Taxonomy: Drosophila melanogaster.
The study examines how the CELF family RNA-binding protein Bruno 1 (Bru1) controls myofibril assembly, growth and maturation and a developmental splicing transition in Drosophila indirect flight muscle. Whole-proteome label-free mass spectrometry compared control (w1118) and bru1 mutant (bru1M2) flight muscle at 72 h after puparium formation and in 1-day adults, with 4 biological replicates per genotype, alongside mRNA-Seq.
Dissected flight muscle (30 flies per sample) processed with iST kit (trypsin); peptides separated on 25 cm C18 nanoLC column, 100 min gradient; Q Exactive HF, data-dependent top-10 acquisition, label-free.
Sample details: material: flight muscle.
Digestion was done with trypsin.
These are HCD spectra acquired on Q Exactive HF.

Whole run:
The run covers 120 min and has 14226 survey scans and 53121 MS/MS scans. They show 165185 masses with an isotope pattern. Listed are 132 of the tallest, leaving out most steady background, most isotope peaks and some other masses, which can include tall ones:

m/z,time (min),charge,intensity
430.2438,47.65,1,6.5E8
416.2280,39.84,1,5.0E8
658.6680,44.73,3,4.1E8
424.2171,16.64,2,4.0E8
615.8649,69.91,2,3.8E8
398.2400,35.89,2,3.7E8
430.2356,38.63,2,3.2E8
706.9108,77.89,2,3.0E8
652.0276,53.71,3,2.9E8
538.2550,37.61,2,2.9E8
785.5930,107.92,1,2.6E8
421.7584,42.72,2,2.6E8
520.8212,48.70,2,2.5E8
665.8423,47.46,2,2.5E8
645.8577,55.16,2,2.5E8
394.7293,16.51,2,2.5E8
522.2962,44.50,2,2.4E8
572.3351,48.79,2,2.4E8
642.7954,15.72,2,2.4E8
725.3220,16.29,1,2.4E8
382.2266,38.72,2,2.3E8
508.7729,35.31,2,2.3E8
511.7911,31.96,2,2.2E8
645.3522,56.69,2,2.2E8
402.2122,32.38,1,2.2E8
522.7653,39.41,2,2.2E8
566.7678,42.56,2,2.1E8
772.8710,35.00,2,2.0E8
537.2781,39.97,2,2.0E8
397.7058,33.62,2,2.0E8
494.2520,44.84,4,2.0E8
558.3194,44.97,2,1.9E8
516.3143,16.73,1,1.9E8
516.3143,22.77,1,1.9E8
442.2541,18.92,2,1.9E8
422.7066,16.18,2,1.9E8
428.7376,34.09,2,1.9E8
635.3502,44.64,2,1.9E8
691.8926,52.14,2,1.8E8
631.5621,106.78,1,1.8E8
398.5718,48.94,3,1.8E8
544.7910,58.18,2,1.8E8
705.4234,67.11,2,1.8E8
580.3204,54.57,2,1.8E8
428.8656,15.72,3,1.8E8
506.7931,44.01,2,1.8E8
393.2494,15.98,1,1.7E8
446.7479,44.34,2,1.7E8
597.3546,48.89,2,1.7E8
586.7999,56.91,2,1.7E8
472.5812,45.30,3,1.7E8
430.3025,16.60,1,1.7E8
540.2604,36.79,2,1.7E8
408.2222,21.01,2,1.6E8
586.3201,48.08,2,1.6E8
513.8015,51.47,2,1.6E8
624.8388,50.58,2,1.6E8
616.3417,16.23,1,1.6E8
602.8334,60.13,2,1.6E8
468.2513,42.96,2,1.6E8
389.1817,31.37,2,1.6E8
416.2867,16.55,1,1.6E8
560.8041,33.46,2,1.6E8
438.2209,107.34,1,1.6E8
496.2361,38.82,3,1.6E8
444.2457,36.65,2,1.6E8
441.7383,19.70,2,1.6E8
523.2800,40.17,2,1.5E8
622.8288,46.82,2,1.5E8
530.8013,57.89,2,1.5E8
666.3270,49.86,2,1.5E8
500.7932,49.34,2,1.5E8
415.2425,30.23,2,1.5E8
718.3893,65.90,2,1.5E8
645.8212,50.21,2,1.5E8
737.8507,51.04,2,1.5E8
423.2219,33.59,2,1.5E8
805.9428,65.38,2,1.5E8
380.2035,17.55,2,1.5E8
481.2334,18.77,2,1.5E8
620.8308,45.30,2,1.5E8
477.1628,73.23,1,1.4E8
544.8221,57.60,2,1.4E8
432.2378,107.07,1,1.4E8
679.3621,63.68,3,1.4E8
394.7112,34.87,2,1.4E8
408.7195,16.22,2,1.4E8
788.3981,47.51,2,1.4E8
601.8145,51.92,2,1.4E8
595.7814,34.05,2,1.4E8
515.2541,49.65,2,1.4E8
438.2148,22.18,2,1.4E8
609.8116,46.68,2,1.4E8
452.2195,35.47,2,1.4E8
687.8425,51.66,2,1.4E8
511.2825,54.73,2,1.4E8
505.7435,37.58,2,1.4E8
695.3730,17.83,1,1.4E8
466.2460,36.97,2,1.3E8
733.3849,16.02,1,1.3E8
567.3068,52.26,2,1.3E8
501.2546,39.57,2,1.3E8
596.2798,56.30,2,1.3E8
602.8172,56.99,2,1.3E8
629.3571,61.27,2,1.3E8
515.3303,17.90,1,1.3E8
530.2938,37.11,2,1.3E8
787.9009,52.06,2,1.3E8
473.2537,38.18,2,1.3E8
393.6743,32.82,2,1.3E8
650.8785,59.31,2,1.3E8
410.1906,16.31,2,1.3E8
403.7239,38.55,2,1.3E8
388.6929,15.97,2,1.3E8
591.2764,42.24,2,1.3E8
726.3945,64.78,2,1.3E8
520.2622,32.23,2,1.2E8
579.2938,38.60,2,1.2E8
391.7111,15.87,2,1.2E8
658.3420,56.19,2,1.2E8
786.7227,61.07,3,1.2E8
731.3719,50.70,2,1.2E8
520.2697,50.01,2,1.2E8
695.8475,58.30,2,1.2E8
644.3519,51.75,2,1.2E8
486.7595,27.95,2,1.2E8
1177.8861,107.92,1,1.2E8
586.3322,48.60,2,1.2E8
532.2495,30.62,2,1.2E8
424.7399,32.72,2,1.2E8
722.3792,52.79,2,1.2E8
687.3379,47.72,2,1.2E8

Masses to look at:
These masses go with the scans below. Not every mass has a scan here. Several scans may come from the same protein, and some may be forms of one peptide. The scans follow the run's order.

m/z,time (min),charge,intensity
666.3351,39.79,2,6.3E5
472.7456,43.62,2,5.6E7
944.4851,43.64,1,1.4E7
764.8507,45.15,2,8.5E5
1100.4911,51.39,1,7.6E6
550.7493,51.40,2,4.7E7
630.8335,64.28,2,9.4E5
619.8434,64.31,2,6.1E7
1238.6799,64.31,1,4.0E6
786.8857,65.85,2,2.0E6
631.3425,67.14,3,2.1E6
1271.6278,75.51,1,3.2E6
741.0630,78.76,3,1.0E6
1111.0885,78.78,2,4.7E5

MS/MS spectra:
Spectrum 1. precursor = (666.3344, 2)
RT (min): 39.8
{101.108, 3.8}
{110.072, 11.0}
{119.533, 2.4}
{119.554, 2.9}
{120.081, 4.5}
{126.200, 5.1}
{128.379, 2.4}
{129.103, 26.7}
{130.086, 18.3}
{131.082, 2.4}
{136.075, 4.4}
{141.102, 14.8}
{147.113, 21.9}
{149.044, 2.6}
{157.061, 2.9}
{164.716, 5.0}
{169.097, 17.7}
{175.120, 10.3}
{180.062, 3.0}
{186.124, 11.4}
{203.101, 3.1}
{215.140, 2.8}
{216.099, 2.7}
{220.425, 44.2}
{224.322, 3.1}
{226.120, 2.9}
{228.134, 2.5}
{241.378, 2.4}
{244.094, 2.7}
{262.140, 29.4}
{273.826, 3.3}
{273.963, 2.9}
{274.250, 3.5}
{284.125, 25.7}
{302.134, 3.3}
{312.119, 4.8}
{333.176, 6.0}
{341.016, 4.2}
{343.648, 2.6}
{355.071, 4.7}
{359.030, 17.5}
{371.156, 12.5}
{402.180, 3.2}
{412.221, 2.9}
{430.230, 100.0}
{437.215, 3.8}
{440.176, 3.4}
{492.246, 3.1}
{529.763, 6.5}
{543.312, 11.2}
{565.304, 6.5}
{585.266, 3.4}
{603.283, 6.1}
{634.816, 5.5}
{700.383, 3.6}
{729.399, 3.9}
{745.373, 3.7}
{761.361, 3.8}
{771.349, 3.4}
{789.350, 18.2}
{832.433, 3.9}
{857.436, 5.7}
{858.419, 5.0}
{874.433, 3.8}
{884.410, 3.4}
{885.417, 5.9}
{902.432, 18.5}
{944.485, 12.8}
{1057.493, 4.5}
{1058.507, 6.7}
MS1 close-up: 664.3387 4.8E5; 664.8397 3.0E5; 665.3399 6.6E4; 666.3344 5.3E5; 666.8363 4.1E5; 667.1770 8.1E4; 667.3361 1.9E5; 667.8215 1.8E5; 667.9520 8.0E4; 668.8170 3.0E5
Likeliest peptide: SDK(+57.02)SQWLPADK
Probability: 0.75
Alternative assignments: something unlisted (0.25)
Protein: Enolase (Eno, P15007), if the peptide is right
Fragment assignments: 101.108 [immonium K]; 129.103 [y1-H2O]; 130.086 [y1-NH3]; 141.102 [internal PA-CO]; 147.113 [y1]; 169.097 [internal PA]; 216.099 [internal SQ]; 262.140 [y2]; 284.125 [internal PAD]; 302.134 [b5++]; 333.176 [y3]; 371.156 [b3-NH3]; 402.180 [internal SQW]; 412.221 [y4-H2O]; 430.230 [y4]; 543.312 [y5]; 565.304 [y9++]; 585.266 [b5-H2O]; 603.283 [b5]; 729.399 [y6]; 761.361 [a6]; 771.349 [b6-H2O]; 789.350 [b6]; 857.436 [y7]; 884.410 [b7-H2O]; 885.417 [b7-NH3]; 902.432 [b7]; 944.485 [y8]

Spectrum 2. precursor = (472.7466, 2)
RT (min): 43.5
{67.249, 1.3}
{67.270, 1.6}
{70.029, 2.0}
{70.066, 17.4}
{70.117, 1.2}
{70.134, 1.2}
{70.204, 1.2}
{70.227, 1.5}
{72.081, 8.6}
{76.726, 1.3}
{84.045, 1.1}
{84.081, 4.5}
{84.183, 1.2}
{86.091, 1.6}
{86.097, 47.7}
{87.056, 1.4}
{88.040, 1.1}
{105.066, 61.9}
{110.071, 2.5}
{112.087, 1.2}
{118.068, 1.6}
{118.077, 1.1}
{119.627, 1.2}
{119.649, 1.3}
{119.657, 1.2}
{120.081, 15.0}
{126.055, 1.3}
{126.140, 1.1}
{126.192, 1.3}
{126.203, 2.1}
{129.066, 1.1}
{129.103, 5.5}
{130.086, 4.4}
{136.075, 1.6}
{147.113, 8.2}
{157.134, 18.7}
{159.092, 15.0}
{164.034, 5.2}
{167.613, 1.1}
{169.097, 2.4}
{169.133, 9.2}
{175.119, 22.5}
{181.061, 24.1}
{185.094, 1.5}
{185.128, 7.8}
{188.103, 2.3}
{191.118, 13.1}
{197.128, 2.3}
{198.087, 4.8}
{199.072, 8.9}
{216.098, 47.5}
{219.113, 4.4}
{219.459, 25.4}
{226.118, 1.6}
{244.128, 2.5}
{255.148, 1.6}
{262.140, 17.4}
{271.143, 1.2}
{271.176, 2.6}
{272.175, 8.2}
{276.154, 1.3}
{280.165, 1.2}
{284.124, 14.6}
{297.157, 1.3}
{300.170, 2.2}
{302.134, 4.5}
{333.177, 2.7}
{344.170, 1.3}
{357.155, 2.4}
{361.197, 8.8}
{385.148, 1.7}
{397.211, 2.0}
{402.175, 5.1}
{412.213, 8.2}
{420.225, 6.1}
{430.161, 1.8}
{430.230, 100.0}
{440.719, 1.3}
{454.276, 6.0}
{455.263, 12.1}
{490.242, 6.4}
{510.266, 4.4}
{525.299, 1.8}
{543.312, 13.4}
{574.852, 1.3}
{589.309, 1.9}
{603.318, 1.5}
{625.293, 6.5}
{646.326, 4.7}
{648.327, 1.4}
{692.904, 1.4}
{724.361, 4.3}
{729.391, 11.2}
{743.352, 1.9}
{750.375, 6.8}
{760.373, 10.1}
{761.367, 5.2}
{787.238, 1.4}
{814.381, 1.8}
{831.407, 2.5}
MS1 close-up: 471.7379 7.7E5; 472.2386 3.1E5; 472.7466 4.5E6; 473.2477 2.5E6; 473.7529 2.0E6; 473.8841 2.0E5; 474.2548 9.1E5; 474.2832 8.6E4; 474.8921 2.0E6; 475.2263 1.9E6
Likeliest peptide: SQWLPADK
Probability: 0.99
Protein: Enolase (Eno, P15007)
Fragment assignments: 70.066 [immonium P]; 84.045 [immonium Q-NH3]; 84.081 [immonium K-NH3]; 86.097 [immonium L/I]; 88.040 [immonium D]; 129.103 [y1-H2O]; 130.086 [y1-NH3]; 147.113 [y1]; 159.092 [immonium W]; 169.097 [internal PA]; 188.103 [a2]; 198.087 [b2-H2O]; 199.072 [b2-NH3]; 216.098 [b2]; 244.128 [y2-H2O]; 262.140 [y2]; 272.175 [internal WL-CO]; 284.124 [internal PAD]; 300.170 [internal WL]; 333.177 [y3]; 385.148 [b3-NH3]; 397.211 [internal LPAD]; 402.175 [b3]; 420.225 [y7-H2O++]; 430.230 [y4]; 525.299 [y5-H2O]; 543.312 [y5]; 729.391 [y6]

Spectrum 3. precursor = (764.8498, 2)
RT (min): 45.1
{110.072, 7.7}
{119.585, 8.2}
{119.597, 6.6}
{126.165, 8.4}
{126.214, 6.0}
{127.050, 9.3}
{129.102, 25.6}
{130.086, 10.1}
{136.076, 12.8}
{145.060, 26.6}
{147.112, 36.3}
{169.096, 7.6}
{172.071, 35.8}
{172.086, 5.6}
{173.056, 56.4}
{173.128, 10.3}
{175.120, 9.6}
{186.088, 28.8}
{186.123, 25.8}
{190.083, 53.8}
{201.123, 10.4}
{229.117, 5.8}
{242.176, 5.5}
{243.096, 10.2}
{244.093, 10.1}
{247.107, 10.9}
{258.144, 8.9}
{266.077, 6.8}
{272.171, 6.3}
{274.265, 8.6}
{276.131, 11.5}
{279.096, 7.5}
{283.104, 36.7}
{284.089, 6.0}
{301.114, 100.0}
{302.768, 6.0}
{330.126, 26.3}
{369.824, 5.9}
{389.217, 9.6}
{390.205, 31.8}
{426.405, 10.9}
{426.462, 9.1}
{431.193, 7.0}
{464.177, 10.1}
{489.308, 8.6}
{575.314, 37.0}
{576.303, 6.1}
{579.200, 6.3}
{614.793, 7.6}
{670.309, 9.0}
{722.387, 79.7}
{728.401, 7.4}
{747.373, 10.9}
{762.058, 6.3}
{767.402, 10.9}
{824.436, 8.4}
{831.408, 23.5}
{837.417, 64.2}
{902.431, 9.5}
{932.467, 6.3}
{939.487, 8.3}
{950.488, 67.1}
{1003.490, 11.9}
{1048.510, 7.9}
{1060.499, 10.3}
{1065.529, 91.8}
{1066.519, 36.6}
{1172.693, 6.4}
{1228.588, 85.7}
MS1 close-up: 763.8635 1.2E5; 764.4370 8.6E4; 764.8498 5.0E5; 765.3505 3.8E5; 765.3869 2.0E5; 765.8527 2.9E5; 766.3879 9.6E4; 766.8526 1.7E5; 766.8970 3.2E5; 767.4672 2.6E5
Likeliest peptide: DGQYDLDFK(+57.02)NEK
Probability: 0.75
Alternative assignments: something unlisted (0.25)
Protein: Enolase (Eno, P15007), if the peptide is right
Fragment assignments: 129.102 [y1-H2O]; 130.086 [y1-NH3]; 136.076 [immonium Y]; 145.060 [a2]; 147.112 [y1]; 173.056 [b2]; 186.088 [internal GQ]; 201.123 [internal DL-CO]; 229.117 [internal DL]; 244.093 [internal NE]; 258.144 [y2-H2O]; 279.096 [internal YD]; 283.104 [b3-H2O]; 284.089 [b3-NH3]; 301.114 [b3]; 390.205 [y3]; 464.177 [b4]; 575.314 [y4]; 579.200 [b5]; 614.793 [y9++]; 670.309 [y10-NH3++]; 722.387 [y5]; 837.417 [y6]; 932.467 [y7-H2O]; 950.488 [y7]; 1048.510 [y8-NH3]; 1065.529 [y8]; 1228.588 [y9]

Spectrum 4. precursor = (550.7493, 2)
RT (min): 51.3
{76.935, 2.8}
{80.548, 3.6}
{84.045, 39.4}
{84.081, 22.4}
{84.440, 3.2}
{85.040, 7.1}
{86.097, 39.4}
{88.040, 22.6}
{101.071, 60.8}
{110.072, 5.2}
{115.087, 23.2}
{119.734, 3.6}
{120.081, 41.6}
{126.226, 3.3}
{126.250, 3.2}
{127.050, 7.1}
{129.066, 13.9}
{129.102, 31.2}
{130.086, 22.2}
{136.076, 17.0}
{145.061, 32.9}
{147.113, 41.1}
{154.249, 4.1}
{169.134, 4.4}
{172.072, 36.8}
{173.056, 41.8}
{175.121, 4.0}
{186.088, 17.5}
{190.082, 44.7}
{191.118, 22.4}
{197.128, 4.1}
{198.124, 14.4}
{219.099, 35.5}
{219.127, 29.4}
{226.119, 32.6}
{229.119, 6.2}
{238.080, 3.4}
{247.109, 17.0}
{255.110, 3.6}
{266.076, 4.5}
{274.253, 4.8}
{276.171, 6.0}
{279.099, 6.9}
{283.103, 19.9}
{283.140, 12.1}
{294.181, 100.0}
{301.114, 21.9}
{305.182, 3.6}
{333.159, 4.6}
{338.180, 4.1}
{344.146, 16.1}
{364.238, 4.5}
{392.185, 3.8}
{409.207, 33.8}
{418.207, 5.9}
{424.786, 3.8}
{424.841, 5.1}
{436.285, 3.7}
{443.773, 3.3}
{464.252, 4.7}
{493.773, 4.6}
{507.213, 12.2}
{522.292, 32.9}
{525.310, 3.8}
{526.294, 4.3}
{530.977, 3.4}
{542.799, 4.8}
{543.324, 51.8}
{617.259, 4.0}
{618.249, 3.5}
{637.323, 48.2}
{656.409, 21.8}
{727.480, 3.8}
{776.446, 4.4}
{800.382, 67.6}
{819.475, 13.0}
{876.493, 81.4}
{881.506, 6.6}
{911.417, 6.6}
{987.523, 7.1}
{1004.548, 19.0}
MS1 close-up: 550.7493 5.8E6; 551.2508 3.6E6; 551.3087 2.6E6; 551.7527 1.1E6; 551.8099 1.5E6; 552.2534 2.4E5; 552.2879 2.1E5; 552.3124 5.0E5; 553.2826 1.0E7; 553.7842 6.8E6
Likeliest peptide: DGQYDLDFK
Probability: 0.99
Protein: Enolase (Eno, P15007)
Fragment assignments: 84.045 [immonium Q-NH3]; 84.081 [immonium K-NH3]; 86.097 [immonium L/I]; 88.040 [a1]; 101.071 [immonium Q]; 120.081 [immonium F]; 129.102 [y1-H2O]; 130.086 [y1-NH3]; 136.076 [immonium Y]; 145.061 [a2]; 147.113 [y1]; 173.056 [b2]; 186.088 [internal GQ]; 229.119 [internal DL]; 276.171 [y2-H2O]; 279.099 [internal YD]; 283.103 [b3-H2O]; 294.181 [y2]; 301.114 [b3]; 344.146 [internal DLD]; 392.185 [y3-NH3]; 409.207 [y3]; 522.292 [y4]; 637.323 [y5]; 800.382 [y6]; 911.417 [y7-NH3]

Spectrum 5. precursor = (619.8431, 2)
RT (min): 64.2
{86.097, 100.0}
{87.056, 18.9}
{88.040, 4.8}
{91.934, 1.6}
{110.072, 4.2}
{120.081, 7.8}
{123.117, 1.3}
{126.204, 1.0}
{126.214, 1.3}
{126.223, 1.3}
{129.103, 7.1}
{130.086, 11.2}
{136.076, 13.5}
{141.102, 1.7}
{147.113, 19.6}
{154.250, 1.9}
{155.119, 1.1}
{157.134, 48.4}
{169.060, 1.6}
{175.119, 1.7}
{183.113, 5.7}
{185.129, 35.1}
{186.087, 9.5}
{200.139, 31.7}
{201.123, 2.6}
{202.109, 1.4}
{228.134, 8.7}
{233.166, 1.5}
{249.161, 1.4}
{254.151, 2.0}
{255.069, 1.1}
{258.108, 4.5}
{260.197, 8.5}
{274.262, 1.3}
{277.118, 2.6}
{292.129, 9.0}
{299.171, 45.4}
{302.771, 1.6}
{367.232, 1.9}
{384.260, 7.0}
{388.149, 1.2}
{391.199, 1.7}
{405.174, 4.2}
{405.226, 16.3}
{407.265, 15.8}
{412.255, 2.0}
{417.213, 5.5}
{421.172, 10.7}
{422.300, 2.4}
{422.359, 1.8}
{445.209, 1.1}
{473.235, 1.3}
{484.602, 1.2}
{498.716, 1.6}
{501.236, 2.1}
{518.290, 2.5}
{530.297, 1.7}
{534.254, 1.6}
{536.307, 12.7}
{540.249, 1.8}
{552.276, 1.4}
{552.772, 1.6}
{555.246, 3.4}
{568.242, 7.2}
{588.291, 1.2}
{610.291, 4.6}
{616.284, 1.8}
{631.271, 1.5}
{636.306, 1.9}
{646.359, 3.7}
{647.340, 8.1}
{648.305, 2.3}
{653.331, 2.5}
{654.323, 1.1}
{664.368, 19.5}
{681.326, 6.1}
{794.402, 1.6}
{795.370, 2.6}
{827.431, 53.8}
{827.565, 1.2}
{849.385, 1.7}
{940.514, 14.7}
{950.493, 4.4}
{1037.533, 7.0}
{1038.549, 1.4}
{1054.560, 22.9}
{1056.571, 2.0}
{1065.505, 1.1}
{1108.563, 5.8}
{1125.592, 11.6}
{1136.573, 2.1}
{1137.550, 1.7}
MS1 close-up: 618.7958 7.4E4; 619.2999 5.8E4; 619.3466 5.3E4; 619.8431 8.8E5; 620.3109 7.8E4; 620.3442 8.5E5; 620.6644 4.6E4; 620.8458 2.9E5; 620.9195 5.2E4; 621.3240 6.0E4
Likeliest peptide: LANLYQEFIK
Probability: 0.99
Protein: Enolase (Eno, P15007)
Fragment assignments: 86.097 [immonium L/I]; 87.056 [immonium N]; 120.081 [immonium F]; 129.103 [y1-H2O]; 130.086 [y1-NH3]; 136.076 [immonium Y]; 147.113 [y1]; 157.134 [a2]; 185.129 [b2]; 186.087 [internal AN]; 200.139 [internal NL-CO]; 228.134 [internal NL]; 258.108 [internal QE]; 260.197 [y2]; 277.118 [internal EF]; 292.129 [internal YQ]; 299.171 [b3]; 384.260 [a4]; 391.199 [internal NLY]; 405.174 [internal QEF]; 407.265 [y3]; 412.255 [b4]; 421.172 [internal YQE]; 534.254 [internal LYQE]; 536.307 [y4]; 568.242 [internal YQEF]; 646.359 [y5-H2O]; 647.340 [y5-NH3]; 664.368 [y5]; 827.431 [y6]; 940.514 [y7]; 1037.533 [y8-NH3]; 1054.560 [y8]; 1108.563 [y9-NH3]; 1125.592 [y9]

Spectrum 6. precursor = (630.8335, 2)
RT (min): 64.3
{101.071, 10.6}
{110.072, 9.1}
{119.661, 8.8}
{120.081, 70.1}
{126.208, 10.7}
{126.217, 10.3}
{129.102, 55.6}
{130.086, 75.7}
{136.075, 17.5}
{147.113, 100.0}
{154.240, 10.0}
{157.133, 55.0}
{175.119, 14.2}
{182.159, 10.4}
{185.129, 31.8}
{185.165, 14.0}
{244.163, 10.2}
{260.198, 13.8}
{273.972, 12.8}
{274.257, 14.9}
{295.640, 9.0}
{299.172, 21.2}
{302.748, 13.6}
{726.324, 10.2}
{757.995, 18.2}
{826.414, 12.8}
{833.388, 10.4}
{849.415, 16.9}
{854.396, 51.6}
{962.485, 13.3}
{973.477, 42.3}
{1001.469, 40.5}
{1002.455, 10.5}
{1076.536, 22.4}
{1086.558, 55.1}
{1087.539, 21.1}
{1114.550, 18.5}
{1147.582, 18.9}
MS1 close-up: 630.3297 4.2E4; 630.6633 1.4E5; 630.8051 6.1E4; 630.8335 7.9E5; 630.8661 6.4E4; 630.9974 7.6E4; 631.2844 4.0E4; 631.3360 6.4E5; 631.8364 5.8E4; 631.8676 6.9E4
Compared with scan 5, this peptide measures about 21.98 Da heavier. Recurring here: scan 5's b2, b3, y1 and y2. Shifted by that mass: that scan's y6 to 849.415, y7 to 962.485, y8 to 1076.536, y9 to 1147.582.
Likeliest peptide: LANLYQEFIK and a sodium ion in place of a proton (+21.982 Da), position not fixed by the fragments
Probability: 0.90
Protein: Enolase (Eno, P15007)
Fragment assignments: 101.071 [immonium Q]; 120.081 [immonium F]; 129.102 [y1-H2O]; 130.086 [y1-NH3]; 136.075 [immonium Y]; 147.113 [y1]; 157.133 [a2]; 185.129 [b2]; 260.198 [y2]; 299.172 [b3]; 849.415 [y6]; 854.396 [b7]; 962.485 [y7]; 973.477 [a8]; 1001.469 [b8]; 1076.536 [y8]; 1086.558 [a9]; 1114.550 [b9]; 1147.582 [y9]

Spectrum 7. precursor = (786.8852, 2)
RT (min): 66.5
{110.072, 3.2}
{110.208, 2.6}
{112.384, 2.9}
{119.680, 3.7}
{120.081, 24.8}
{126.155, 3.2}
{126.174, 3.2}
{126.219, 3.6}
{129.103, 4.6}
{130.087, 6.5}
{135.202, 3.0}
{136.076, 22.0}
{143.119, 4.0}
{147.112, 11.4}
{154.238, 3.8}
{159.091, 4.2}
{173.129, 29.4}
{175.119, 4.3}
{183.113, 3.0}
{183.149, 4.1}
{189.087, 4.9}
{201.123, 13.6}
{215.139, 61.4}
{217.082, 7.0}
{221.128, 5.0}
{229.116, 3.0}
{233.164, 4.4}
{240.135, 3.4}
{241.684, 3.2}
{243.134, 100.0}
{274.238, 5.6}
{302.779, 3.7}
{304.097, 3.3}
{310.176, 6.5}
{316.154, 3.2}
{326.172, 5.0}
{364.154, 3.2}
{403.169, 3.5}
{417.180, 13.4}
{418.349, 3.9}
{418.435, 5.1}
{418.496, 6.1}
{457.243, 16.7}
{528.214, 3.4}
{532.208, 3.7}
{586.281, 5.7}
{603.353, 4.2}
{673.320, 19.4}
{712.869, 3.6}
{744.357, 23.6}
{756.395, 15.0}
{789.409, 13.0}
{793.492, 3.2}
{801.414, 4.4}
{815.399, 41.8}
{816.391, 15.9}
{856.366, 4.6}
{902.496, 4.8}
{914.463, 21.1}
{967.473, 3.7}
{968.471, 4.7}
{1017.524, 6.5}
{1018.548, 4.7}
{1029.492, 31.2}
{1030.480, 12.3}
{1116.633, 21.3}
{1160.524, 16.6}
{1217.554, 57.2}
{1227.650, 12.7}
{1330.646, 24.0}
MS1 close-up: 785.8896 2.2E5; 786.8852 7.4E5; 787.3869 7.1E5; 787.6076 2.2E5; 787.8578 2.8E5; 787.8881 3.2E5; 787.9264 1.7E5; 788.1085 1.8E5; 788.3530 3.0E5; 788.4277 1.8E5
Likeliest peptide: IEIGMDVAASEFYK
Probability: 0.99
Protein: Enolase (Eno, P15007)
Fragment assignments: 120.081 [immonium F]; 129.103 [y1-H2O]; 130.087 [y1-NH3]; 136.076 [immonium Y]; 147.112 [y1]; 189.087 [internal SE-CO]; 215.139 [a2]; 217.082 [internal SE]; 243.134 [b2]; 304.097 [internal GMD]; 310.176 [y2]; 364.154 [internal SEF]; 417.180 [internal IGMD]; 457.243 [y3]; 586.281 [y4]; 673.320 [y5]; 744.357 [y6]; 815.399 [y7]; 914.463 [y8]; 1029.492 [y9]; 1160.524 [y10]; 1217.554 [y11]; 1330.646 [y12]

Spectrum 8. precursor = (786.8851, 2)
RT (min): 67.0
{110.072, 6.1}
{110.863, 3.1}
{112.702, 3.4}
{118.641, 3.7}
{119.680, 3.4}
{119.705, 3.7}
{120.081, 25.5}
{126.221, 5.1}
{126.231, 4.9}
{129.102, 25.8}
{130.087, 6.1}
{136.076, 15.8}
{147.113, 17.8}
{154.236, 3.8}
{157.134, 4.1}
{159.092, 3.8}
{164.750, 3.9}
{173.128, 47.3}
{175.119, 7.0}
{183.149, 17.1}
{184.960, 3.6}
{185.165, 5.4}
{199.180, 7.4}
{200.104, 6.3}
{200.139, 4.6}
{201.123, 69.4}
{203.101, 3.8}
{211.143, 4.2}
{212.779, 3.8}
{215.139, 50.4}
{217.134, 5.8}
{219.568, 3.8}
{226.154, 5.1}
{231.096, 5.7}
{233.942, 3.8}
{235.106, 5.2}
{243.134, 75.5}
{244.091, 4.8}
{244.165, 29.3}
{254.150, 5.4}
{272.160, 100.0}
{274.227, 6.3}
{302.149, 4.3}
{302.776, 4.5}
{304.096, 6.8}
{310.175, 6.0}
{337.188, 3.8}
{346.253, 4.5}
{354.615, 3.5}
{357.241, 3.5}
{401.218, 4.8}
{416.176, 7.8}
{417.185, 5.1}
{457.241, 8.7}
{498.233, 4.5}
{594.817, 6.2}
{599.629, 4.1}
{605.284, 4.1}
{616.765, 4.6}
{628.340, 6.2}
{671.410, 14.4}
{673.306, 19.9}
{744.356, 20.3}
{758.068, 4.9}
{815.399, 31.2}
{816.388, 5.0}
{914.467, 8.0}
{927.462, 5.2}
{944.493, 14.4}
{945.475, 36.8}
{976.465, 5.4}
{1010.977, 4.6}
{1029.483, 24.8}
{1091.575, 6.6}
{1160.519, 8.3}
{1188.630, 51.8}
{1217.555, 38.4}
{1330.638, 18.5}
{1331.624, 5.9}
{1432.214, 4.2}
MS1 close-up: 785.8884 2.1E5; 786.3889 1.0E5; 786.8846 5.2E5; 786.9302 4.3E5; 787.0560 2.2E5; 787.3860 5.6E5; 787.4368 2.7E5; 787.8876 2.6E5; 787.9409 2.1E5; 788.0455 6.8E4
The same precursor as scan 7 and at about the same time. The peaks in common include that scan's y5, y6, y7, y8, y9, y10, y11 and y12.
Likeliest peptide: IEIGMDVAASEFYK
Probability: 0.99
Protein: Enolase (Eno, P15007)
Fragment assignments: 120.081 [immonium F]; 129.102 [y1-H2O]; 130.087 [y1-NH3]; 136.076 [immonium Y]; 147.113 [y1]; 215.139 [a2]; 243.134 [b2]; 304.096 [internal GMD]; 310.175 [y2]; 457.241 [y3]; 673.306 [y5]; 744.356 [y6]; 815.399 [y7]; 914.467 [y8]; 1029.483 [y9]; 1160.519 [y10]; 1217.555 [y11]; 1330.638 [y12]

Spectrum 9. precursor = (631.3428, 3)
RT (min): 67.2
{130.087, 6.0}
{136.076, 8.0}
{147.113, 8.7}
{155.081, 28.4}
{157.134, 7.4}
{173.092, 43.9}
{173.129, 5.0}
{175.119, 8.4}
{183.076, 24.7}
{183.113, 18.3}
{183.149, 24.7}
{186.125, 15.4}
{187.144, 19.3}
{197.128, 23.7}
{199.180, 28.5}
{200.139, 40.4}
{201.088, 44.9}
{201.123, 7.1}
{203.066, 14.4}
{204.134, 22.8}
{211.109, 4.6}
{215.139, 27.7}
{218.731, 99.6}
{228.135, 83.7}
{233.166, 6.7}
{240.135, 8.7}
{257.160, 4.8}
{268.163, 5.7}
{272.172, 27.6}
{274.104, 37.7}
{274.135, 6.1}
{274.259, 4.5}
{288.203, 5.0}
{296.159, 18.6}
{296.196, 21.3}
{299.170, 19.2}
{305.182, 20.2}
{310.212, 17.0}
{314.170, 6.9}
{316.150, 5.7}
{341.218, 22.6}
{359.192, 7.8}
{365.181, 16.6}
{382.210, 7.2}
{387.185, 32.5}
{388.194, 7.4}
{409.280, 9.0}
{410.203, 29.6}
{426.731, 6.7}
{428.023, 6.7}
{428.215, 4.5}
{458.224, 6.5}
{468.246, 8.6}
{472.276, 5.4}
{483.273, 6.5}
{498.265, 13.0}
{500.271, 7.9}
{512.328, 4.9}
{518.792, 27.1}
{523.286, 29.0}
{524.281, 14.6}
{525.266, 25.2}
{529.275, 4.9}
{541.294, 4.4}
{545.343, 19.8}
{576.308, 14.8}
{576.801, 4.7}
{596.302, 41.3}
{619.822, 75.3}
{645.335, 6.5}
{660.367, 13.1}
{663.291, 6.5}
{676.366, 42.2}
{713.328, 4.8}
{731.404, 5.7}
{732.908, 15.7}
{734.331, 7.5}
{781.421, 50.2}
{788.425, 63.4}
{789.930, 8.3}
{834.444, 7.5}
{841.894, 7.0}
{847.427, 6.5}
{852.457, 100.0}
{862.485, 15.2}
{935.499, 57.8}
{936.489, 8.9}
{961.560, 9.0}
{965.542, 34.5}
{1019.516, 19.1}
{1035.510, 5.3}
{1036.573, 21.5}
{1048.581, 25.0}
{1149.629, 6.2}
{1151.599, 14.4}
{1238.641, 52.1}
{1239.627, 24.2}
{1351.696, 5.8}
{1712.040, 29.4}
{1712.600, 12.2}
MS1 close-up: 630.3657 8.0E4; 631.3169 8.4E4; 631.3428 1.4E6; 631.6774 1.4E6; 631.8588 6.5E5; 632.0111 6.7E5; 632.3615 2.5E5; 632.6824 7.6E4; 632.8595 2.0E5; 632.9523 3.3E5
Likeliest peptide: EALNLISDAIAK(+57.02)AGYTGK
Probability: 0.75
Alternative assignments: something unlisted (0.25)
Protein: Enolase (Eno, P15007), if the peptide is right
Fragment assignments: 130.087 [y1-NH3]; 136.076 [immonium Y]; 147.113 [y1]; 173.092 [a2]; 173.129 [internal IS-CO]; 183.076 [b2-H2O]; 183.113 [internal IS-H2O]; 186.125 [y2-H2O]; 200.139 [internal LN-CO]; 201.088 [b2]; 201.123 [internal IS]; 203.066 [internal SD]; 204.134 [y2]; 228.135 [internal LN]; 257.160 [internal AK(+57.02)]; 274.104 [internal SDA]; 296.159 [b3-H2O]; 299.170 [internal ALN]; 305.182 [y3]; 314.170 [b3]; 316.150 [internal ISD]; 341.218 [internal LNL]; 382.210 [y7-H2O++]; 387.185 [internal ISDA]; 410.203 [b4-H2O]; 426.731 [y8++]; 428.215 [b4]; 468.246 [y4]; 483.273 [y9++]; 518.792 [y10++]; 523.286 [b5-H2O]; 525.266 [y5]; 541.294 [b5]; 576.308 [y11++]; 596.302 [y6]; 619.822 [y12++]; 676.366 [y13++]; 732.908 [y14++]; 781.421 [y7]; 789.930 [y15++]; 834.444 [y8-H2O]; 852.457 [y8]; 965.542 [y9]; 1036.573 [y10]; 1151.599 [y11]; 1238.641 [y12]

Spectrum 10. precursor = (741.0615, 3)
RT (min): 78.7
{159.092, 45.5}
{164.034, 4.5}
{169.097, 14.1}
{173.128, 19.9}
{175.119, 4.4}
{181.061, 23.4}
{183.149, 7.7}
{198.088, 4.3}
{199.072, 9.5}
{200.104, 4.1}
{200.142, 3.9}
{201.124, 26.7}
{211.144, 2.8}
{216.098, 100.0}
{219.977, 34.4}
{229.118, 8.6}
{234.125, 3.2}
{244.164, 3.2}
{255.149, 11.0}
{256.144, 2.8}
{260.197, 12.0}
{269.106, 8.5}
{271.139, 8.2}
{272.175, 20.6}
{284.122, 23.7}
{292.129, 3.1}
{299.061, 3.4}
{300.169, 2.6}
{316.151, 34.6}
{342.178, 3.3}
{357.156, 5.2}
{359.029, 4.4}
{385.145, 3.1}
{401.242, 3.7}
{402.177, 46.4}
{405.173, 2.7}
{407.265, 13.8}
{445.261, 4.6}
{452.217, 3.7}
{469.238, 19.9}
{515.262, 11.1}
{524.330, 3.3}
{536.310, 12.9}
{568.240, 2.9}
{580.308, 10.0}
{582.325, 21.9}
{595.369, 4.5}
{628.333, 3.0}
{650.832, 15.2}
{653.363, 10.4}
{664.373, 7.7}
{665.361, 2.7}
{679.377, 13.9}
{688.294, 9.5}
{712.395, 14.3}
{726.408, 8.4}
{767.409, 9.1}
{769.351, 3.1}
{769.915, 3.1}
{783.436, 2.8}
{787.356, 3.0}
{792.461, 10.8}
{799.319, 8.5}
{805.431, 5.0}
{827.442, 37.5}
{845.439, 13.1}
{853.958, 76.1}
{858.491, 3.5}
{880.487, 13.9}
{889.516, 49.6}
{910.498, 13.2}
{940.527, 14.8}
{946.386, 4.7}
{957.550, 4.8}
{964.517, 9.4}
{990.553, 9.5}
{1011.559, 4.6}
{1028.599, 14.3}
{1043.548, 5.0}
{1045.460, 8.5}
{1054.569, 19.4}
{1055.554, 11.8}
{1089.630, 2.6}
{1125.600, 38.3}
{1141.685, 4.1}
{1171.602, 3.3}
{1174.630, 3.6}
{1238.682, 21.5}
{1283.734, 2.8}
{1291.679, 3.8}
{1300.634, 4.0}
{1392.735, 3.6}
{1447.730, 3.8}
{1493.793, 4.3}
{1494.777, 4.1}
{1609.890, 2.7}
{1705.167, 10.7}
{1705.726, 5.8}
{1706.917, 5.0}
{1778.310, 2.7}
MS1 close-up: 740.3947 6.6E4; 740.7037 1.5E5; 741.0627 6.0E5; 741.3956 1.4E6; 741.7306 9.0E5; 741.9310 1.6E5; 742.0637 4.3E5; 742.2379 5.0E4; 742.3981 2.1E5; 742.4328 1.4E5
Compared with scan 5, the neutral mass is about 982.49 Da heavier. Recurring here: that scan's y2, y3, y4, y5, y6, y7, y8 and y9.
Likeliest peptide: SQWLPADK(+57.02)LANLYQEFIK
Probability: 0.90
Protein: Enolase (Eno, P15007)
Fragment assignments: 159.092 [immonium W]; 169.097 [internal PA]; 183.149 [internal LP-CO]; 198.088 [b2-H2O]; 199.072 [b2-NH3]; 211.144 [internal LP]; 216.098 [b2]; 260.197 [y2]; 272.175 [internal WL-CO]; 292.129 [internal YQ]; 300.169 [internal WL]; 385.145 [b3-NH3]; 402.177 [b3]; 407.265 [y3]; 469.238 [internal PADK(+57.02)]; 515.262 [b4]; 536.310 [y4]; 568.240 [internal YQEF]; 582.325 [internal PADK(+57.02)L]; 653.363 [internal PADK(+57.02)LA]; 664.373 [y5]; 712.395 [y11++]; 769.915 [y12++]; 805.431 [y13++]; 827.442 [y6]; 845.439 [y14-NH3++]; 853.958 [y14++]; 910.498 [y15++]; 940.527 [y7]; 1054.569 [y8]; 1125.600 [y9]; 1238.682 [y10]; 1609.890 [y13]; 1706.917 [y14]

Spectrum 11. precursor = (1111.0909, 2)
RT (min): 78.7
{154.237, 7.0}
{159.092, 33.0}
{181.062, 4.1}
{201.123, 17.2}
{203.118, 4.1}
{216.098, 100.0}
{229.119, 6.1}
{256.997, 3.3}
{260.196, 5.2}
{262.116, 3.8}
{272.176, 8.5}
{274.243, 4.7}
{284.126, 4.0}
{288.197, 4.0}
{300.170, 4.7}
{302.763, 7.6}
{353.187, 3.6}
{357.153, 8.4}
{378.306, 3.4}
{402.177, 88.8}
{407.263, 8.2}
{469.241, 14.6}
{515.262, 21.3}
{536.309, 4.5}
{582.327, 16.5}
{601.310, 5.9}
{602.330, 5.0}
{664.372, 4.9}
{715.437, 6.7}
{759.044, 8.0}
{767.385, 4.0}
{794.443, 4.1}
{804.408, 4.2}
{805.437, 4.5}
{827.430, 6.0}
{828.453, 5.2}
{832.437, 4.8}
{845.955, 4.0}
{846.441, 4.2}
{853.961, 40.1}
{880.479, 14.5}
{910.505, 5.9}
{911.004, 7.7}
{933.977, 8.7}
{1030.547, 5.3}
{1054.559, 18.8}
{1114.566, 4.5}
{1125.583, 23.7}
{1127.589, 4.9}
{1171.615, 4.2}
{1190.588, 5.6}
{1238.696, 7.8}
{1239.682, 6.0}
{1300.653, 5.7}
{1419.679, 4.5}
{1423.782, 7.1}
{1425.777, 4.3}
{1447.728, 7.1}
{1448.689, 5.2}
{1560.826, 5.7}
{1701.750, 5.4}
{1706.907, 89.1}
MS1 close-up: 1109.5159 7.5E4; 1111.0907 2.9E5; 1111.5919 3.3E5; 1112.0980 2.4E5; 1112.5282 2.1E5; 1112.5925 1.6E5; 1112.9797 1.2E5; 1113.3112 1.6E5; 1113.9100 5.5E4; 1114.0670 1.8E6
Same neutral mass as scan 10, at another charge and at about the same time. Recurring here: that scan's y6, y8, y9, y10, y13++, y14, y14++ and y15++.
Likeliest peptide: SQWLPADK(+57.02)LANLYQEFIK
Probability: 0.75
Alternative assignments: something unlisted (0.25)
Protein: Enolase (Eno, P15007), if the peptide is right
Fragment assignments: 159.092 [immonium W]; 216.098 [b2]; 260.196 [y2]; 272.176 [internal WL-CO]; 284.126 [internal PAD]; 300.170 [internal WL]; 402.177 [b3]; 407.263 [y3]; 469.241 [internal PADK(+57.02)]; 515.262 [b4]; 536.309 [y4]; 582.327 [internal PADK(+57.02)L]; 664.372 [y5]; 805.437 [y13++]; 827.430 [y6]; 853.961 [y14++]; 910.505 [y15++]; 911.004 [y15++ 13C]; 1054.559 [y8]; 1125.583 [y9]; 1238.696 [y10]; 1423.782 [y11]; 1706.907 [y14]

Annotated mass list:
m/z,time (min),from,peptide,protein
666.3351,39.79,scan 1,SDK(+57.02)SQWLPADK (uncertain),"Eno, if the peptide is right"
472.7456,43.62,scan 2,SQWLPADK,Eno
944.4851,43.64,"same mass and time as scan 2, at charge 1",SQWLPADK,Eno
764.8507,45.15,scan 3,DGQYDLDFK(+57.02)NEK (uncertain),"Eno, if the peptide is right"
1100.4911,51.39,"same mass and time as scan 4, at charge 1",DGQYDLDFK,Eno
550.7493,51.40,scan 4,DGQYDLDFK,Eno
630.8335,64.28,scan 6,"LANLYQEFIK and a sodium ion in place of a proton (+21.982 Da), position not fixed by the fragments",Eno
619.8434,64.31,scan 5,LANLYQEFIK,Eno
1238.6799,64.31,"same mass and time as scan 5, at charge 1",LANLYQEFIK,Eno
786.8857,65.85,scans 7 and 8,IEIGMDVAASEFYK,Eno
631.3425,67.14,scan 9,EALNLISDAIAK(+57.02)AGYTGK (uncertain),"Eno, if the peptide is right"
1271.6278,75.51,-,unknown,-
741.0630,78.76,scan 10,SQWLPADK(+57.02)LANLYQEFIK,Eno
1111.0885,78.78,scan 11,SQWLPADK(+57.02)LANLYQEFIK (uncertain),"Eno, if the peptide is right"

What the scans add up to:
- Scans 2, 4, 5, 6, 7, 8 and 10: 5 peptides of Enolase (Eno, P15007). These scans cover residues 307-329 and 336-353 of its 500 residues. Scans 1, 3, 9 and 11 may belong here too.